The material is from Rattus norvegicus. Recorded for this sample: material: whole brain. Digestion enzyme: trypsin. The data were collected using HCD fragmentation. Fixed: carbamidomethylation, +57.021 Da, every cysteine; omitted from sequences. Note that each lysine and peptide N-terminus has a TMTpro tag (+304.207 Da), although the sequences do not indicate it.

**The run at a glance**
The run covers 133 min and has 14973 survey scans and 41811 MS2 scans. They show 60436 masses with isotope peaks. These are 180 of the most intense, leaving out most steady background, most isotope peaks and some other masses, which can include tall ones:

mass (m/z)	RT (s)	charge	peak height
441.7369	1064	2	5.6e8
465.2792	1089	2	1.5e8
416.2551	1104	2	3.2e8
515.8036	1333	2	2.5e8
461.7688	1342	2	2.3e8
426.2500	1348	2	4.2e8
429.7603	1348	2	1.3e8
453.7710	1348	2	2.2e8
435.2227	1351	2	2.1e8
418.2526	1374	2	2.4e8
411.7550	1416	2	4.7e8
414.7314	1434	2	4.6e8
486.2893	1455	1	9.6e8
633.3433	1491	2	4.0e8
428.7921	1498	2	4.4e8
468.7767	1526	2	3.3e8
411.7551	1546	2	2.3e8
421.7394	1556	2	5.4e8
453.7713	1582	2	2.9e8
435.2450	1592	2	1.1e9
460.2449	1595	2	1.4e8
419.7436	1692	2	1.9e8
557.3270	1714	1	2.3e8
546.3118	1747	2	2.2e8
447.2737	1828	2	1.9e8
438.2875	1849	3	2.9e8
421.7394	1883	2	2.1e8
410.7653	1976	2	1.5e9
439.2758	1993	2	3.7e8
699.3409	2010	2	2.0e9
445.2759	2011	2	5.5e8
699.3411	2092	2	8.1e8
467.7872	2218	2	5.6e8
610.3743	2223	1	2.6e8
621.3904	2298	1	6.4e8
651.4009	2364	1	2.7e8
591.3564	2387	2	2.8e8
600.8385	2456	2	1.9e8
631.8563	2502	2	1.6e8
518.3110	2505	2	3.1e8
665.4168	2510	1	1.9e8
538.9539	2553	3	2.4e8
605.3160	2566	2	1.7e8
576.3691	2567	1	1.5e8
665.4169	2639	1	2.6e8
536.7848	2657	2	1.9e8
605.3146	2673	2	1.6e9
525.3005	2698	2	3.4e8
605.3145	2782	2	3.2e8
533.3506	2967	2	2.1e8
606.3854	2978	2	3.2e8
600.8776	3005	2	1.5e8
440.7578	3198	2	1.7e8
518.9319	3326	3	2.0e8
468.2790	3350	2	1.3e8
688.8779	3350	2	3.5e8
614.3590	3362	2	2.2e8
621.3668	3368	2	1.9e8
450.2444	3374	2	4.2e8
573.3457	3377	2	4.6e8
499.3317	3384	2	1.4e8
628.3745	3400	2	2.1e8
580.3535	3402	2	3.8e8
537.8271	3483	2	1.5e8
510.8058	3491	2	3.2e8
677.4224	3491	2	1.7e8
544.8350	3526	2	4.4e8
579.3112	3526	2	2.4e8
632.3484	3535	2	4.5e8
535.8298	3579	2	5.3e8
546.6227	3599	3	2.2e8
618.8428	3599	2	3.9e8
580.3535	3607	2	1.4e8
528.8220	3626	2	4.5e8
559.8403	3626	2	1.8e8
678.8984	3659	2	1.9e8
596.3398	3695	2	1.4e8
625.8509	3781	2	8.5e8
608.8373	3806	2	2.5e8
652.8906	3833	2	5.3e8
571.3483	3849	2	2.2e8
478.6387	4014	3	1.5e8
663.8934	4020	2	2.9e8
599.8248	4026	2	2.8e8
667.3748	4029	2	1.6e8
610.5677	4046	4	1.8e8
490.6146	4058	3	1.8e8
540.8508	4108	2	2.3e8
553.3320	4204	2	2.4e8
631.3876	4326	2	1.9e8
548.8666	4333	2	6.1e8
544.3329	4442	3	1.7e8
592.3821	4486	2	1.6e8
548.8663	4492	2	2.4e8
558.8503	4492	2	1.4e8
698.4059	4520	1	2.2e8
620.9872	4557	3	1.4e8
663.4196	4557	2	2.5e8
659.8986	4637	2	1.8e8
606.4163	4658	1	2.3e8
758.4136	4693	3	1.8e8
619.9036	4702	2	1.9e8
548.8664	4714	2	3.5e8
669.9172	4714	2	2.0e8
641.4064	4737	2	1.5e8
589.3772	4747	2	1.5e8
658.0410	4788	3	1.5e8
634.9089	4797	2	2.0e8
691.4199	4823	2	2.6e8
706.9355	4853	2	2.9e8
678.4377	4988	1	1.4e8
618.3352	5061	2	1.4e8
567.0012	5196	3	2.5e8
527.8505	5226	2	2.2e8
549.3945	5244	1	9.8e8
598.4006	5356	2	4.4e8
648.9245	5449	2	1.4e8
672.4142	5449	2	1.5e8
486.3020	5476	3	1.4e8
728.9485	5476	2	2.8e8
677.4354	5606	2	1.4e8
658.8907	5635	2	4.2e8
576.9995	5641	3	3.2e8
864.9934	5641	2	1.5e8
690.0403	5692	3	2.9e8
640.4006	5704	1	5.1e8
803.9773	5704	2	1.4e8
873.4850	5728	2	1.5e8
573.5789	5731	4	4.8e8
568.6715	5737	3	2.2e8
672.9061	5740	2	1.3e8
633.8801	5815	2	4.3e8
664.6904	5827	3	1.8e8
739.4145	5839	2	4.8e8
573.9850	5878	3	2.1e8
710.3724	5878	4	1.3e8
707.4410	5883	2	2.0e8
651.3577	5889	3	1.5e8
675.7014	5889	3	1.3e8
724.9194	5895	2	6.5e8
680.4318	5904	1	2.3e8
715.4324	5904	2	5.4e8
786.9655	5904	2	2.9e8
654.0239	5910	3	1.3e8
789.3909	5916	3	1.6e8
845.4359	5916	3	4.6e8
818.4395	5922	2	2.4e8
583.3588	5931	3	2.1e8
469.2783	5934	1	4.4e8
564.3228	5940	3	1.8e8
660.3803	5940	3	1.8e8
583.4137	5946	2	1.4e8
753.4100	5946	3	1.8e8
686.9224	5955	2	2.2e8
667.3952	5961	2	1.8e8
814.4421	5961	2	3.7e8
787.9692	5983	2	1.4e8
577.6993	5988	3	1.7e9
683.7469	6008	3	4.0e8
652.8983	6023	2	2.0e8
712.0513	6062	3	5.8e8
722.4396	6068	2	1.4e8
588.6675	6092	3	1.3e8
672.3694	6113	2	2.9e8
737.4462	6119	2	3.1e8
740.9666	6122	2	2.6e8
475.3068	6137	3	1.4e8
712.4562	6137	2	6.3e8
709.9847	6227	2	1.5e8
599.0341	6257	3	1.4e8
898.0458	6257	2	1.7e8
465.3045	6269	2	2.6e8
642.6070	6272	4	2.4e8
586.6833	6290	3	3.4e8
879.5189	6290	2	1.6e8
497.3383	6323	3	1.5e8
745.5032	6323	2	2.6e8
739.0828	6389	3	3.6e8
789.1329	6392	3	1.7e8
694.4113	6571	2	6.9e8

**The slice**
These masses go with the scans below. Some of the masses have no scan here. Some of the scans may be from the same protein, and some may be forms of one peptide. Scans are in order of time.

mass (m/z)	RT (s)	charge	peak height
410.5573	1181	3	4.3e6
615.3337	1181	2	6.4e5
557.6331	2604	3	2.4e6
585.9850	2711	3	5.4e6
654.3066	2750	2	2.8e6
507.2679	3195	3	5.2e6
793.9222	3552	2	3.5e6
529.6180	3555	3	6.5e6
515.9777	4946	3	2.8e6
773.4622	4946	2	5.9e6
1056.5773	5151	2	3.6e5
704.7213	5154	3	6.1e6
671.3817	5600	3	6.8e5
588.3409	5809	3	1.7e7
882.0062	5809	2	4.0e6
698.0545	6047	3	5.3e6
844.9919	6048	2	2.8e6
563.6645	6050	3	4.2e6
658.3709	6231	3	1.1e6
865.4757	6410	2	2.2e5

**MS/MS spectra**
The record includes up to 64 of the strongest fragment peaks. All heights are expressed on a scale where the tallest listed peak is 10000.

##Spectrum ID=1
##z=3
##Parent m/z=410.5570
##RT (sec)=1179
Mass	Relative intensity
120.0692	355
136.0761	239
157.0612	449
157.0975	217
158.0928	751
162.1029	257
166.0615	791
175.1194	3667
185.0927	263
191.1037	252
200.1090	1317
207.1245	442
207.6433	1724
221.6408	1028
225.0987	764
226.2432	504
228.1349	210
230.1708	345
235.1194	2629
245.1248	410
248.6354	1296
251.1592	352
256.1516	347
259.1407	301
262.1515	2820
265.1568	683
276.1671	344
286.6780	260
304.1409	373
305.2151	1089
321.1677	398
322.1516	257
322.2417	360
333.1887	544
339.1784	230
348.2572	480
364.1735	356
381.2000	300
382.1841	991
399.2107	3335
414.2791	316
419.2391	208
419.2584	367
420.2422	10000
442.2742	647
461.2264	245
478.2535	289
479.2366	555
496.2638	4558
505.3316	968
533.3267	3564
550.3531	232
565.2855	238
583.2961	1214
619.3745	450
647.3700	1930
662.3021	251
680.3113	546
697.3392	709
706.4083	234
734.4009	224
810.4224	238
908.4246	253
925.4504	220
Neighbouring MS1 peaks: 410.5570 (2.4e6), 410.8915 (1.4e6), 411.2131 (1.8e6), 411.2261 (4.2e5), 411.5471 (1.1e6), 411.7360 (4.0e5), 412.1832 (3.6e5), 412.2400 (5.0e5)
Putative peptide: DLNSPHSR
Conf.: 99%
Source protein: Phosphatidylinositol 4,5-bisphosphate 3-kinase catalytic subunit alpha isoform (Pik3ca, A0A0G2K344)
Fragment annotation: 157.0975: int(SP-CO); 158.0928: y1-NH3; 175.1194: y1; 185.0927: int(SP); 191.1037: y3-H2O++; 200.1090: y3++; 207.1245: int(PH-CO); 225.0987: int(HS); 228.1349: int(LN); 235.1194: int(PH); 245.1248: y2-NH3; 248.6354: y4++; 262.1515: y2; 304.1409: int(SPH-H2O); 305.2151: whole tag; 322.1516: int(SPH); 381.2000: y3-H2O; 382.1841: y3-NH3; 399.2107: y3; 420.2422: b1; 478.2535: y4-H2O; 479.2366: y4-NH3; 496.2638: y4; 505.3316: a2; 533.3267: b2; 565.2855: y5-H2O; 583.2961: y5; 619.3745: a3; 647.3700: b3; 680.3113: y6-NH3; 697.3392: y6; 706.4083: a4; 734.4009: b4; 810.4224: y7

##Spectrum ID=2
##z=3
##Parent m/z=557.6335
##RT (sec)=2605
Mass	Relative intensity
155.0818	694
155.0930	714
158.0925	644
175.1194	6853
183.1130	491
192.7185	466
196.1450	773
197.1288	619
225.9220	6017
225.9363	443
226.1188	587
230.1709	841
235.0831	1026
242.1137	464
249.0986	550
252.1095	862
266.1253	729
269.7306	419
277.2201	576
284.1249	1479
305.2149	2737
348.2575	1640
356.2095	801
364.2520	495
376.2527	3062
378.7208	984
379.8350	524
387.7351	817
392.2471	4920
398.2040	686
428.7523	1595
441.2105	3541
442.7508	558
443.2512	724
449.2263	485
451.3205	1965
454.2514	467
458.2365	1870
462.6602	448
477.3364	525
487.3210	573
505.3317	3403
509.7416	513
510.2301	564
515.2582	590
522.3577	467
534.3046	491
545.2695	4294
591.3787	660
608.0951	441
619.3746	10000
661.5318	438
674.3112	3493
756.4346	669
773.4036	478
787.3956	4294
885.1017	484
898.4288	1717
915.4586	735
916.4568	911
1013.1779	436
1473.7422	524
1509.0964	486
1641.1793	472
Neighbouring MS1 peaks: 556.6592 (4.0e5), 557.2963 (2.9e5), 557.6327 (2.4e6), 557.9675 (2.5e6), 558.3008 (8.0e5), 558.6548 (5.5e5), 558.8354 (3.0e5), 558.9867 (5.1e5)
Putative peptide: SINHQIESPGER
Conf.: 99%
Source protein: LIM and calponin homology domains 1 (Limch1, A0A8I5XVC5)
Fragment annotation: 155.0818: int(PG); 158.0925: y1-NH3; 175.1194: y1; 242.1137: int(SPG); 252.1095: int(NH); 266.1253: int(HQ); 284.1249: int(PGE); 305.2149: whole tag; 364.2520: a1; 378.7208: b4++; 392.2471: b1; 441.2105: y4-NH3; 442.7508: b5++; 449.2263: y8-H2O++; 458.2365: y4; 477.3364: a2; 487.3210: b2-H2O; 505.3317: b2; 545.2695: y5; 591.3787: a3; 619.3746: b3; 674.3112: y6; 756.4346: b4; 787.3956: y7; 898.4288: y8-NH3; 915.4586: y8

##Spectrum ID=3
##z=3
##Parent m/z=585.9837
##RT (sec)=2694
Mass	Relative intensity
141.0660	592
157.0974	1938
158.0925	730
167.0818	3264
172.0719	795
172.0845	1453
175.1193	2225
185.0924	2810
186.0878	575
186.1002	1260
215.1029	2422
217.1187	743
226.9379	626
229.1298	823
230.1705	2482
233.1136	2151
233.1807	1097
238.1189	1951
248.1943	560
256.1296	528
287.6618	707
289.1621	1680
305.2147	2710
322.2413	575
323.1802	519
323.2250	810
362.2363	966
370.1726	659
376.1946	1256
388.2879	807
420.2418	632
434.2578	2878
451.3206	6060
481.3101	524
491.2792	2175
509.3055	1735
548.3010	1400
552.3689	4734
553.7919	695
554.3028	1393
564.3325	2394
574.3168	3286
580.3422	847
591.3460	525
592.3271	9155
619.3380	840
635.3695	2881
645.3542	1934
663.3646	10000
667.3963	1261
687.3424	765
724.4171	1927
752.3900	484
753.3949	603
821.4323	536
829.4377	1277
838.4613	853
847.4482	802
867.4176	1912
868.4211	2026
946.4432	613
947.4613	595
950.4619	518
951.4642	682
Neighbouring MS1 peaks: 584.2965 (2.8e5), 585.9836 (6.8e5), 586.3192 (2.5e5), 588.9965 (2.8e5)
Putative peptide: EGTAPSANGDTK
Conf.: 99%
Source protein: High mobility group nucleosome-binding domain-containing protein 3 (Hmgn3, Q66H40)
Fragment annotation: 157.0974: int(PS-CO); 158.0925: int(AN-CO); 167.0818: int(PS-H2O); 172.0719: int(NG); 185.0924: int(PS); 186.0878: int(AN); 238.1189: int(APS-H2O); 256.1296: int(APS); 305.2147: whole tag; 370.1726: int(PSAN); 434.2578: b1; 451.3206: y1; 491.2792: b2; 552.3689: y2; 564.3325: a3; 574.3168: b3-H2O; 592.3271: b3; 635.3695: a4; 645.3542: b4-H2O; 663.3646: b4; 667.3963: y3; 724.4171: y4; 821.4323: y5-NH3; 829.4377: b6-H2O; 838.4613: y5; 847.4482: b6

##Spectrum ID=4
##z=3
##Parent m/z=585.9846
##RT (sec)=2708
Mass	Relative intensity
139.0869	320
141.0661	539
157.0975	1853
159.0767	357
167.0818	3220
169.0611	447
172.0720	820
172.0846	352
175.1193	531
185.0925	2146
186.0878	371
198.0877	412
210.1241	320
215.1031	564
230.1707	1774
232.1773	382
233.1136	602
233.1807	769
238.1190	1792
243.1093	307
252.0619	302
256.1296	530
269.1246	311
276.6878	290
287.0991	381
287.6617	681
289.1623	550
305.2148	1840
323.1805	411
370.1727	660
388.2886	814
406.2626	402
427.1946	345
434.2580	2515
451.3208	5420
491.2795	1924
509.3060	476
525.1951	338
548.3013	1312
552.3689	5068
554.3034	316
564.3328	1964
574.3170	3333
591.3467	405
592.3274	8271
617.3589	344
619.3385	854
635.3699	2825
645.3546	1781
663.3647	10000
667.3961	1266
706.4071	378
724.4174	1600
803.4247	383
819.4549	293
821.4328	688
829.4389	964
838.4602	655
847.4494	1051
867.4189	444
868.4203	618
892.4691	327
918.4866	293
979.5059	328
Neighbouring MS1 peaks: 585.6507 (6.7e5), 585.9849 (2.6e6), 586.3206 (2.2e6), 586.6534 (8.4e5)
The same precursor as scan 3 and at about the same time. The peaks in common include scan 3's b3, b4, b6, y1, y2, y3, y4 and y5.
Putative peptide: EGTAPSANGDTK
Conf.: 99%
Source protein: High mobility group nucleosome-binding domain-containing protein 3 (Hmgn3, Q66H40)
Fragment annotation: 141.0661: int(GT-H2O); 157.0975: int(PS-CO); 159.0767: int(GT); 167.0818: int(PS-H2O); 172.0720: int(NG); 185.0925: int(PS); 186.0878: int(AN); 238.1190: int(APS-H2O); 243.1093: int(ANG); 256.1296: int(APS); 276.6878: y2++; 287.0991: int(NGD); 305.2148: whole tag; 370.1727: int(PSAN); 406.2626: a1; 427.1946: int(PSANG); 434.2580: b1; 451.3208: y1; 491.2795: b2; 552.3689: y2; 564.3328: a3; 574.3170: b3-H2O; 592.3274: b3; 635.3699: a4; 645.3546: b4-H2O; 663.3647: b4; 667.3961: y3; 706.4071: y4-H2O; 724.4174: y4; 819.4549: a6; 821.4328: y5-NH3; 829.4389: b6-H2O; 838.4602: y5; 847.4494: b6; 892.4691: y6-NH3; 918.4866: b7; 979.5059: y7-NH3

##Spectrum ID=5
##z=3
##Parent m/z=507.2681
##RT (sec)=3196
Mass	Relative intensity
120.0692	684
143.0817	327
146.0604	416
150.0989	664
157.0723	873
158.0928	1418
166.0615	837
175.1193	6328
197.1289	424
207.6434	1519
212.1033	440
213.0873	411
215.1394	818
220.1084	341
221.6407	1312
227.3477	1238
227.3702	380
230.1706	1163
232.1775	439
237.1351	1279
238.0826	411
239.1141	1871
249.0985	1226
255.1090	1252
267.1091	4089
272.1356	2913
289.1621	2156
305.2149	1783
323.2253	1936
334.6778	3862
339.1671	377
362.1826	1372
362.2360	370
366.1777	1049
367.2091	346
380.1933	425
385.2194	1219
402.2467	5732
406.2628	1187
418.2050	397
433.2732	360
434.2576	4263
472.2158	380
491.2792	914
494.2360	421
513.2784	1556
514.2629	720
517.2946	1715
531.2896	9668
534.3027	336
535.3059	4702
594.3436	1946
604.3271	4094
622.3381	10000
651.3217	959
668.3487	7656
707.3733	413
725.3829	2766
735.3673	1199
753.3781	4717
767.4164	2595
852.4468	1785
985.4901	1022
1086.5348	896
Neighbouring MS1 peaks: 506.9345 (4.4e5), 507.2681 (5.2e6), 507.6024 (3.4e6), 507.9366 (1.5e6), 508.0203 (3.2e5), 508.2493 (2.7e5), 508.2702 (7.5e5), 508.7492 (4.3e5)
Putative peptide: ETSMVHELNR
Conf.: 99%
Source protein: Protein transport protein Sec61 subunit alpha isoform 1 (Sec61a1, P61621)
Fragment annotation: 158.0928: y1-NH3; 175.1193: y1; 237.1351: int(VH); 239.1141: int(HE-CO); 249.0985: int(HE-H2O); 267.1091: int(HE); 272.1356: y2-NH3; 289.1621: y2; 305.2149: whole tag; 334.6778: y5++; 362.1826: int(HEL-H2O); 366.1777: int(VHE); 380.1933: int(HEL); 385.2194: y3-NH3; 402.2467: y3; 406.2628: a1; 434.2576: b1; 494.2360: int(HELN); 513.2784: y4-H2O; 514.2629: y4-NH3; 517.2946: b2-H2O; 531.2896: y4; 535.3059: b2; 594.3436: a3; 604.3271: b3-H2O; 622.3381: b3; 651.3217: y5-NH3; 668.3487: y5; 725.3829: a4; 735.3673: b4-H2O; 753.3781: b4; 767.4164: y6; 852.4468: b5; 985.4901: y8; 1086.5348: y9

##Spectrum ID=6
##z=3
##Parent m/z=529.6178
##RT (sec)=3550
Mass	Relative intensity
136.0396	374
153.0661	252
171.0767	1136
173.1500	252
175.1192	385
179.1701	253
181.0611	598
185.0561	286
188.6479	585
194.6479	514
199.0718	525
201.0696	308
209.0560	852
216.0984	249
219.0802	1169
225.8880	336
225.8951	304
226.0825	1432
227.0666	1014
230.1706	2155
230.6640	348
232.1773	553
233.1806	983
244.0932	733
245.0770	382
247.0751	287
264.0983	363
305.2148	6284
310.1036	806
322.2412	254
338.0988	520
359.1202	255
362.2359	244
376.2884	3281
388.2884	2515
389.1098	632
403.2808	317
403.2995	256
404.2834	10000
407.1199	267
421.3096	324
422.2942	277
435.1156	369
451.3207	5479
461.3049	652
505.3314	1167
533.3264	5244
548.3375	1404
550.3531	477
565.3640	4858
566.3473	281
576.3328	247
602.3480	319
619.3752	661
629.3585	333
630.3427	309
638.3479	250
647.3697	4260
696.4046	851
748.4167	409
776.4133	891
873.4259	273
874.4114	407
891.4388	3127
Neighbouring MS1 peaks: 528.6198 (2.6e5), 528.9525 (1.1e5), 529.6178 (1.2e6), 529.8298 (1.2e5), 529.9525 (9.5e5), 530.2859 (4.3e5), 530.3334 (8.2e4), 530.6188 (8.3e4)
Putative peptide: VENEDMNK
Conf.: 99%
Source protein: Septin-2 (Septin2, Q91Y81)
Fragment annotation: 216.0984: int(EN-CO); 219.0802: int(DM-CO); 226.0825: int(EN-H2O); 227.0666: int(ED-H2O); 244.0932: int(EN); 245.0770: int(ED); 247.0751: int(DM); 305.2148: whole tag; 359.1202: int(NED); 376.2884: a1; 404.2834: b1; 451.3207: y1; 505.3314: a2; 533.3264: b2; 548.3375: y2-NH3; 565.3640: y2; 619.3752: a3; 629.3585: b3-H2O; 630.3427: b3-NH3; 647.3697: b3; 696.4046: y3; 748.4167: a4; 776.4133: b4; 873.4259: b5-H2O; 874.4114: b5-NH3; 891.4388: b5

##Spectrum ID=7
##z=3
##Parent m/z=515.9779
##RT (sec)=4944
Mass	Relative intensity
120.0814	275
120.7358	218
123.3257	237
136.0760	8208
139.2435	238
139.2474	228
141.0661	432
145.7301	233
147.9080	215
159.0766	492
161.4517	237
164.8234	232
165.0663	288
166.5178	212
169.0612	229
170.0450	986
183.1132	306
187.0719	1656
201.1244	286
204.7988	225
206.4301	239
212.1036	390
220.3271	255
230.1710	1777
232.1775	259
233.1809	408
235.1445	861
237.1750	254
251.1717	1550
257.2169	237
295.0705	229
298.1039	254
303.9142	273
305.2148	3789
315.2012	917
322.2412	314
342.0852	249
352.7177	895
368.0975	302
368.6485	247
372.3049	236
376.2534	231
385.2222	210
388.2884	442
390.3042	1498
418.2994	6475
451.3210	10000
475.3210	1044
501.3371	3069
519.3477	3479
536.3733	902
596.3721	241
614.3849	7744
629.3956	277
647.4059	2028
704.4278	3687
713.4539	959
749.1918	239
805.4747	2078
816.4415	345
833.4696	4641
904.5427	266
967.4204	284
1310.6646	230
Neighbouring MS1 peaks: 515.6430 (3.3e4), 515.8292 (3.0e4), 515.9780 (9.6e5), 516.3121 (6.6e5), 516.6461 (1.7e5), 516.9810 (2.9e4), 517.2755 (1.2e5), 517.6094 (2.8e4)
Putative peptide: LTQGEVYK
Conf.: 99%
Source protein: Fatty acid synthase (Fasn, P12785)
Fragment annotation: 136.0760: immonium Y; 159.0766: int(GE-CO); 169.0612: int(GE-H2O); 187.0719: int(GE); 305.2148: whole tag; 390.3042: a1; 418.2994: b1; 451.3210: y1; 501.3371: b2-H2O; 519.3477: b2; 596.3721: y2-H2O; 614.3849: y2; 629.3956: b3-H2O; 647.4059: b3; 704.4278: b4; 713.4539: y3; 805.4747: a5; 816.4415: b5-NH3; 833.4696: b5

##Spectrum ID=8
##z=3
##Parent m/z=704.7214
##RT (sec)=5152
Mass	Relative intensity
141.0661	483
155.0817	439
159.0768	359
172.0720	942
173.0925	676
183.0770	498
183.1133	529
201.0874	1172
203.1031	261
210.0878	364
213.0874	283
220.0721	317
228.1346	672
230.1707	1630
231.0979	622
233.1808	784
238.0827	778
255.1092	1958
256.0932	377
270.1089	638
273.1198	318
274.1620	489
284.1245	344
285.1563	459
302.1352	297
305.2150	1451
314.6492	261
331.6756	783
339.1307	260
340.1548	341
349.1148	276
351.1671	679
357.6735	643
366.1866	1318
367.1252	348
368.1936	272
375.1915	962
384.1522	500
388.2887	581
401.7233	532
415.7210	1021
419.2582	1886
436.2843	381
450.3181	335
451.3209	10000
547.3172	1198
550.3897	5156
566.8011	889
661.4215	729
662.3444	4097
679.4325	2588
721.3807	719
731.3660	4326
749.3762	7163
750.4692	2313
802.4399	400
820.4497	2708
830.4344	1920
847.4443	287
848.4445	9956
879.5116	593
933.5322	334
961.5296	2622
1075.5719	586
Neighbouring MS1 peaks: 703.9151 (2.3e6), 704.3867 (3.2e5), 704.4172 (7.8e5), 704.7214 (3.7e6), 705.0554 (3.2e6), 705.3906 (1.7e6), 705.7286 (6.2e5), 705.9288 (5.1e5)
Putative peptide: NQDSVINGTEAEVK
Conf.: 99%
Source protein: Striatin (Strn, P70483)
Fragment annotation: 141.0661: int(GT-H2O); 159.0768: int(GT); 172.0720: int(NG); 173.0925: int(EA-CO); 183.0770: int(EA-H2O); 201.0874: int(EA); 203.1031: int(TE-CO); 213.0874: int(TE-H2O); 228.1346: int(IN); 231.0979: int(TE); 255.1092: int(NGT-H2O); 273.1198: int(NGT); 284.1245: int(DSV-H2O); 285.1563: int(ING); 302.1352: int(DSV); 305.2150: whole tag; 419.2582: b1; 451.3209: y1; 547.3172: b2; 550.3897: y2; 661.4215: y3-H2O; 662.3444: b3; 679.4325: y3; 721.3807: a4; 731.3660: b4-H2O; 749.3762: b4; 750.4692: y4; 820.4497: a5; 830.4344: b5-H2O; 847.4443: y13++; 848.4445: b5; 879.5116: y5; 933.5322: a6; 961.5296: b6; 1075.5719: b7

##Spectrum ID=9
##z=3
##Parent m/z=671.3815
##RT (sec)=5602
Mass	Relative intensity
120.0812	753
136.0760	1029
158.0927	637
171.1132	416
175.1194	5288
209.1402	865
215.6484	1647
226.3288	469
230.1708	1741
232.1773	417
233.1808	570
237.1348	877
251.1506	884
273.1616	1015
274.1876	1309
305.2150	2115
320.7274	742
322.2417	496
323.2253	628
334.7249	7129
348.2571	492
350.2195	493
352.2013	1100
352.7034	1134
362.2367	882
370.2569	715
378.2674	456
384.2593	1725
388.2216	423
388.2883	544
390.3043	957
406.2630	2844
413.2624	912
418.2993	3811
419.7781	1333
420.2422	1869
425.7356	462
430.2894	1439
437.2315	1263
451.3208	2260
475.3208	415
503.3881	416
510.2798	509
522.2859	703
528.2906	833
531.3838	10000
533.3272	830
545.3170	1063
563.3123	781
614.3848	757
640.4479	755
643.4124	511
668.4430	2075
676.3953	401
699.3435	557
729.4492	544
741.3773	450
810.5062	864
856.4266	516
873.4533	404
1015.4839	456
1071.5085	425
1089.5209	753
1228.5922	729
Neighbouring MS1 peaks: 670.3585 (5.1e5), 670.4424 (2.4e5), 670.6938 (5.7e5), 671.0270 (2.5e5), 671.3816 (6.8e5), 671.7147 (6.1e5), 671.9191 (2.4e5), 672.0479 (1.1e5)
Putative peptide: LLHVAVSDVNDDVRR
Conf.: 99%
Source protein: 26S proteasome non-ATPase regulatory subunit 1 (Psmd1, O88761)
Fragment annotation: 158.0927: y1-NH3; 171.1132: int(VA); 175.1194: y1; 209.1402: int(HV-CO); 215.6484: y3++; 237.1348: int(HV); 251.1506: int(LH); 273.1616: y4++; 305.2150: whole tag; 334.7249: b3++; 350.2195: int(LHV); 384.2593: b4++; 390.3043: a1; 413.2624: y3-NH3; 418.2993: b1; 419.7781: b5++; 430.2894: y3; 437.2315: y7++; 503.3881: a2; 528.2906: y4-NH3; 531.3838: b2; 545.3170: y4; 640.4479: a3; 668.4430: b3; 741.3773: y13++; 856.4266: y7-NH3; 873.4533: y7; 1228.5922: y11-NH3

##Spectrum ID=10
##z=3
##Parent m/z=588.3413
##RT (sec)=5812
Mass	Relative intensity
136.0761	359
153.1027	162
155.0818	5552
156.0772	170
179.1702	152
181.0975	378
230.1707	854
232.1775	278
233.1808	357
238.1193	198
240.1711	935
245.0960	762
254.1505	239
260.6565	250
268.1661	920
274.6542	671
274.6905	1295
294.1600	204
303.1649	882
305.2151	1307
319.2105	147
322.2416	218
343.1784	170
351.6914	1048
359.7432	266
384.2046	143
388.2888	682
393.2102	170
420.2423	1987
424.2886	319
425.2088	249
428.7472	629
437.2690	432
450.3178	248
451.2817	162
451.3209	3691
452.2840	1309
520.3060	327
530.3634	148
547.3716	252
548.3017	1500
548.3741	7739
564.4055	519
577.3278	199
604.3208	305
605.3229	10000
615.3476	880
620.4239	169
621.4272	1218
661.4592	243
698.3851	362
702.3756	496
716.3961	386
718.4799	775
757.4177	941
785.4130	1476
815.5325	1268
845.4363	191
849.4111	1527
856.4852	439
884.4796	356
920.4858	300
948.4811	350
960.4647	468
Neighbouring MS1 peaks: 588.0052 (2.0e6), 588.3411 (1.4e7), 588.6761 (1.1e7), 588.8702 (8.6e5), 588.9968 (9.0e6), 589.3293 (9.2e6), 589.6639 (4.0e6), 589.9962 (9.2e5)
Putative peptide: DQGPM(ox)VPGLPK
Conf.: 99%
Source protein: Microtubule-associated protein 6 (Map6, Q63560)
Fragment annotation: 155.0818: int(GP); 245.0960: int(PM(ox)); 254.1505: int(VPG); 268.1661: int(PGL); 274.6905: y2++; 305.2151: whole tag; 359.7432: y4++; 420.2423: b1; 451.3209: y1; 520.3060: a2; 530.3634: y2-H2O; 548.3017: b2; 548.3741: y2; 577.3278: a3; 605.3229: b3; 661.4592: y3; 702.3756: b4; 718.4799: y4; 785.4130: b5-CH4SO; 815.5325: y5; 849.4111: b5; 884.4796: b6-CH4SO; 920.4858: a6; 948.4811: b6

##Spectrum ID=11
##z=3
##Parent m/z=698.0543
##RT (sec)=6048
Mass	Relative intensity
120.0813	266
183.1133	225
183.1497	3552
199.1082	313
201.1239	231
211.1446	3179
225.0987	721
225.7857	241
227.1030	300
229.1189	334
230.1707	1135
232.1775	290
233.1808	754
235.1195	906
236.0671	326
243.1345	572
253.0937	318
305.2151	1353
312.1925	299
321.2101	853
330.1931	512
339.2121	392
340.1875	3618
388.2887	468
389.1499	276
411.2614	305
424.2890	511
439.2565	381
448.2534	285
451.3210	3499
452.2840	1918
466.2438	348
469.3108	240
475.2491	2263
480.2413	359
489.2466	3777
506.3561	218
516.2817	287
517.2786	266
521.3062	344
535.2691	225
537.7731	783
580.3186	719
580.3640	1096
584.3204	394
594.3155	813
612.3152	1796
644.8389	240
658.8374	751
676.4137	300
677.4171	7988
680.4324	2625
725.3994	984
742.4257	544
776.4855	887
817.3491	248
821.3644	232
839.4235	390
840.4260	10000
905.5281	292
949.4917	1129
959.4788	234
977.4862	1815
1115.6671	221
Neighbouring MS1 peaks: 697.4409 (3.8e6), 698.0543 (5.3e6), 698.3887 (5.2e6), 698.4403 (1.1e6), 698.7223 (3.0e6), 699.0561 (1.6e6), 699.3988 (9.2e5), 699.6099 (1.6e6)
Putative peptide: FCLDHPLEVPEK
Conf.: 99%
Source protein: Acyl-coenzyme A diphosphatase NUDT19 (Nudt19, Q6AYD9)
Fragment annotation: 120.0813: immonium F; 183.1497: int(PL-CO); 199.1082: int(PE-CO); 201.1239: int(LD-CO); 211.1446: int(PL); 225.0987: int(DH-CO); 227.1030: int(PE); 229.1189: int(LD); 235.1195: int(HP); 243.1345: int(LE); 253.0937: int(DH); 305.2151: whole tag; 339.2121: y3++; 340.1875: int(PLE); 389.1499: int(CLD); 424.2890: a1; 439.2565: int(PLEV); 451.3210: y1; 452.2840: b1; 480.2413: b5-H2O++; 489.2466: b5++; 537.7731: b6++; 580.3640: y2; 584.3204: a2; 594.3155: b7++; 612.3152: b2; 658.8374: b8++; 677.4171: y3; 725.3994: b3; 776.4855: y4; 840.4260: b4; 905.5281: y5; 949.4917: a5; 959.4788: b5-H2O; 977.4862: b5; 1115.6671: y7

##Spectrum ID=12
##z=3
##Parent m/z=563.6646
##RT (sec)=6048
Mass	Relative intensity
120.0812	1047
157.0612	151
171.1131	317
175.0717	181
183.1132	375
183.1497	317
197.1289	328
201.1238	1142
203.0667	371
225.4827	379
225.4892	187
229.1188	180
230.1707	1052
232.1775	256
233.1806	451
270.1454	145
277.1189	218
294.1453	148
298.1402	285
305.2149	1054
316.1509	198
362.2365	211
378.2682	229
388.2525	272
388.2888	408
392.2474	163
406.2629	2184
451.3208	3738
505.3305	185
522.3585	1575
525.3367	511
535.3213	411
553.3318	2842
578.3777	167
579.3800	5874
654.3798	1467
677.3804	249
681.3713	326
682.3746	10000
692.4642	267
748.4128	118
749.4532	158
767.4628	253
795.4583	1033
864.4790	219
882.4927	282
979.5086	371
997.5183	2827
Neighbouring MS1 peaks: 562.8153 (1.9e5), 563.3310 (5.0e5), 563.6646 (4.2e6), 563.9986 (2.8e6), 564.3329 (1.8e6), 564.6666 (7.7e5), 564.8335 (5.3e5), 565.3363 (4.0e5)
Putative peptide: TFEISDIGAK
Conf.: 99%
Source protein: Cochlin (Coch, A0ABK0LJ20)
Fragment annotation: 120.0812: immonium F; 171.1131: int(IG); 175.0717: int(SD-CO); 183.1132: int(IS-H2O); 201.1238: int(IS); 203.0667: int(SD); 229.1188: int(DI); 277.1189: int(FE); 298.1402: int(ISD-H2O); 305.2149: whole tag; 316.1509: int(ISD); 378.2682: a1; 406.2629: b1; 451.3208: y1; 505.3305: y2-NH3; 522.3585: y2; 525.3367: a2; 535.3213: b2-H2O; 553.3318: b2; 579.3800: y3; 654.3798: a3; 682.3746: b3; 692.4642: y4; 767.4628: a4; 795.4583: b4; 864.4790: b5-H2O; 882.4927: b5; 979.5086: b6-H2O; 997.5183: b6

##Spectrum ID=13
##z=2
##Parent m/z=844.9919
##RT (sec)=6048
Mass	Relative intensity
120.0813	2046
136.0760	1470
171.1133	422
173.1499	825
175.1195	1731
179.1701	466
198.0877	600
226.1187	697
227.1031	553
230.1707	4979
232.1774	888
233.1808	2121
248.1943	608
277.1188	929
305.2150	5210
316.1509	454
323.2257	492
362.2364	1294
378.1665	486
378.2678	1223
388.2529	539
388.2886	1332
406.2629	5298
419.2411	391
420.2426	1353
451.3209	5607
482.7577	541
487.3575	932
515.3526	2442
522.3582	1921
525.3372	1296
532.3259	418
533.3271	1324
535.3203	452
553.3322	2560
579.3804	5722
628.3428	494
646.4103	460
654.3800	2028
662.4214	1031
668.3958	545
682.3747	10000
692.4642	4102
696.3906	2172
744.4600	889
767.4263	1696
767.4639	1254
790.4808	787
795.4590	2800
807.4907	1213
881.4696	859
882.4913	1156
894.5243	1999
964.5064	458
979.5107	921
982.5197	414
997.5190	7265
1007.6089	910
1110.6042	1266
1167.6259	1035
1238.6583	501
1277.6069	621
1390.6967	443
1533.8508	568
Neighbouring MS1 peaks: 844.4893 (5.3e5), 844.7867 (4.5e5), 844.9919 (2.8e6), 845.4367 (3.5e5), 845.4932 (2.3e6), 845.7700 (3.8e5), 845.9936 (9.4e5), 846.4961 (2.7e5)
The same neutral mass as scan 12, in a different charge state and at about the same time. Recurring here: scan 12's b3, b4, b5, b6, y1, y2, y3 and y4.
Putative peptide: TFEISDIGAK
Conf.: 99%
Source protein: Cochlin (Coch, A0ABK0LJ20)
Fragment annotation: 120.0813: immonium F; 171.1133: int(IG); 277.1188: int(FE); 305.2150: whole tag; 316.1509: int(ISD); 378.2678: a1; 406.2629: b1; 451.3209: y1; 522.3582: y2; 525.3372: a2; 535.3203: b2-H2O; 553.3322: b2; 579.3804: y3; 654.3800: a3; 682.3747: b3; 692.4642: y4; 767.4639: a4; 795.4590: b4; 807.4907: y5; 882.4913: b5; 894.5243: y6; 979.5107: b6-H2O; 997.5190: b6; 1007.6089: y7; 1110.6042: b7; 1167.6259: b8; 1238.6583: b9
Likely co-fragmented peptide: DLYANTVLSGGTTM(ox)YPGIADR/3 at m/z 845.77, with 175.1195: y1; 533.3271: b2; 628.3428: y6; 696.3906: b3; 767.4263: b4; 881.4696: b5; 982.5197: b6

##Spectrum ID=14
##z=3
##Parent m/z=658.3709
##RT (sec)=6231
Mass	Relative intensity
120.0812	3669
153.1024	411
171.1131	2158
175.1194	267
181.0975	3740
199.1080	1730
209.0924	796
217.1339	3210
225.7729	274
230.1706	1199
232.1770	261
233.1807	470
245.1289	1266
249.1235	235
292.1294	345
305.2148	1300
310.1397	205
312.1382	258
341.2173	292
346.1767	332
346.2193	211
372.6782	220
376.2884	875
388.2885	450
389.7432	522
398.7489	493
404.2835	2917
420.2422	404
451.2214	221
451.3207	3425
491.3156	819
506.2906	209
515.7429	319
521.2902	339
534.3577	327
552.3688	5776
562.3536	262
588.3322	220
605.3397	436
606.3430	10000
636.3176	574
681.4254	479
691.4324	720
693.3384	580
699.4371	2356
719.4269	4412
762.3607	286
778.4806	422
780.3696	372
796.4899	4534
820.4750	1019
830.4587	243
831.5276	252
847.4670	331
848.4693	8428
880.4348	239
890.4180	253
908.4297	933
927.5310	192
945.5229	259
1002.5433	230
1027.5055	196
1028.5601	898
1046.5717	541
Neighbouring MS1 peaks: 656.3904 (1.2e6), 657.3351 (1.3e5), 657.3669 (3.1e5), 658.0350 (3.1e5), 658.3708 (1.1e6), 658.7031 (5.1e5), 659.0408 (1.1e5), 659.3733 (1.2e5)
Putative peptide: VSDIEPTMPFTK
Conf.: 99%
Source protein: Presequence protease, mitochondrial (Pitrm1, A0A0G2K6D5)
Fragment annotation: 120.0812: immonium F; 171.1131: int(PT-CO); 181.0975: int(PT-H2O); 199.1080: int(PT); 217.1339: int(PF-CO); 245.1289: int(PF); 249.1235: int(FT); 305.2148: whole tag; 341.2173: y3-H2O++; 346.1767: int(PFT); 376.2884: a1; 389.7432: y4-H2O++; 398.7489: y4++; 404.2835: b1; 451.3207: y1; 491.3156: b2; 534.3577: y2-H2O; 552.3688: y2; 588.3322: b3-H2O; 606.3430: b3; 681.4254: y3-H2O; 691.4324: a4; 699.4371: y3; 719.4269: b4; 778.4806: y4-H2O; 796.4899: y4; 820.4750: a5; 830.4587: b5-H2O; 848.4693: b5; 927.5310: y5; 945.5229: b6; 1046.5717: b7

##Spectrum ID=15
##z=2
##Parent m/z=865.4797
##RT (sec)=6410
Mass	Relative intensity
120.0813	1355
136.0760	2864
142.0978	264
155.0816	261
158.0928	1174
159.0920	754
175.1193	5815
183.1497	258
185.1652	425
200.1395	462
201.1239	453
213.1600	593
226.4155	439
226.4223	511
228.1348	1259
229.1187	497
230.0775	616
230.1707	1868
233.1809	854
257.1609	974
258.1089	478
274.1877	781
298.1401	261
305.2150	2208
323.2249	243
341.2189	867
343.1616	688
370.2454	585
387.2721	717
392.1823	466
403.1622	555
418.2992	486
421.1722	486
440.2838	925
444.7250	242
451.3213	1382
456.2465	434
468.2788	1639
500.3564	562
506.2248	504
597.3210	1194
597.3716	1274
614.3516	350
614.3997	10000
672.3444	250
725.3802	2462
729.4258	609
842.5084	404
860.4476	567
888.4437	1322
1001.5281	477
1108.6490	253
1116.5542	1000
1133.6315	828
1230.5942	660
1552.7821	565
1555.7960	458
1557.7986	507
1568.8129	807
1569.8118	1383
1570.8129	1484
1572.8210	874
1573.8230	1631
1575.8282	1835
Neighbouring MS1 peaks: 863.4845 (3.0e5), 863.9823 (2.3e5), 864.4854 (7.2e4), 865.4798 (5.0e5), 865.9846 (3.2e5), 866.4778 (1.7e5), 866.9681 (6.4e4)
Putative peptide: YEQYLDNLLVR
Conf.: 99%
Source protein: Phosphatidylinositol 4,5-bisphosphate 3-kinase catalytic subunit alpha isoform (Pik3ca, A0A0G2K344)
Fragment annotation: 136.0760: immonium Y; 158.0928: y1-NH3; 175.1193: y1; 185.1652: int(LV-CO); 200.1395: int(NL-CO); 201.1239: int(LD-CO); 213.1600: int(LV); 228.1348: int(NL); 229.1187: int(LD); 230.0775: int(DN); 257.1609: y2-NH3; 258.1089: int(EQ); 274.1877: y2; 305.2150: whole tag; 341.2189: int(NLL); 343.1616: int(LDN); 370.2454: y3-NH3; 387.2721: y3; 392.1823: int(YLD); 403.1622: int(EQY-H2O); 421.1722: int(EQY); 440.2838: a1; 456.2465: int(LDNL); 468.2788: b1; 500.3564: y4; 506.2248: int(YLDN); 597.3210: b2; 597.3716: y5-NH3; 614.3997: y5; 725.3802: b3; 729.4258: y6; 842.5084: y7; 860.4476: a4; 888.4437: b4; 1001.5281: b5; 1116.5542: b6; 1133.6315: y9; 1230.5942: b7

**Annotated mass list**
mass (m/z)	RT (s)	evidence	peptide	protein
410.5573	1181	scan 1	DLNSPHSR	Pik3ca
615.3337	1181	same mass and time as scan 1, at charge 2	DLNSPHSR	Pik3ca
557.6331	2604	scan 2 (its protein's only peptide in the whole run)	SINHQIESPGER	Limch1 (rests on one peptide)
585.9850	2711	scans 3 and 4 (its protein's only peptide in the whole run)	EGTAPSANGDTK	Hmgn3 (rests on one peptide)
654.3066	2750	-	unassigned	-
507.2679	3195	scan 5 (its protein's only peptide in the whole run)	ETSMVHELNR	Sec61a1 (rests on one peptide)
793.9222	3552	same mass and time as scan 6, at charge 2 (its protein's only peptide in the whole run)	VENEDMNK	Septin2 (rests on one peptide)
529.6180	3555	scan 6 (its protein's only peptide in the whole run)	VENEDMNK	Septin2 (rests on one peptide)
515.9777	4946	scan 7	LTQGEVYK	Fasn
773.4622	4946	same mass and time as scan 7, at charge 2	LTQGEVYK	Fasn
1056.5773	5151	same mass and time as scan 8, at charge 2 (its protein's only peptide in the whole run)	NQDSVINGTEAEVK	Strn (rests on one peptide)
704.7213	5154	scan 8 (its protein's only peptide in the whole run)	NQDSVINGTEAEVK	Strn (rests on one peptide)
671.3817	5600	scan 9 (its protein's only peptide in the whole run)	LLHVAVSDVNDDVRR	Psmd1 (rests on one peptide)
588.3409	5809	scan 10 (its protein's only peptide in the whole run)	DQGPM(ox)VPGLPK	Map6 (rests on one peptide)
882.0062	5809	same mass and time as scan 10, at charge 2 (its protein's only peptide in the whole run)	DQGPM(ox)VPGLPK	Map6 (rests on one peptide)
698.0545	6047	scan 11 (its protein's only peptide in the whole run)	FCLDHPLEVPEK	Nudt19 (rests on one peptide)
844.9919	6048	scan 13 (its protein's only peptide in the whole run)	TFEISDIGAK	Coch (rests on one peptide)
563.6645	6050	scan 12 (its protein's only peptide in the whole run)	TFEISDIGAK	Coch (rests on one peptide)
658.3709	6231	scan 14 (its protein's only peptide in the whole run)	VSDIEPTMPFTK	Pitrm1 (rests on one peptide)
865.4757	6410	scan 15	YEQYLDNLLVR	Pik3ca

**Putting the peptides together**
- Scans 1 and 15: 2 peptides of Phosphatidylinositol 4,5-bisphosphate 3-kinase catalytic subunit alpha isoform (Pik3ca, A0A0G2K344). These scans cover residues 155-162 and 641-651 of its 1068 residues.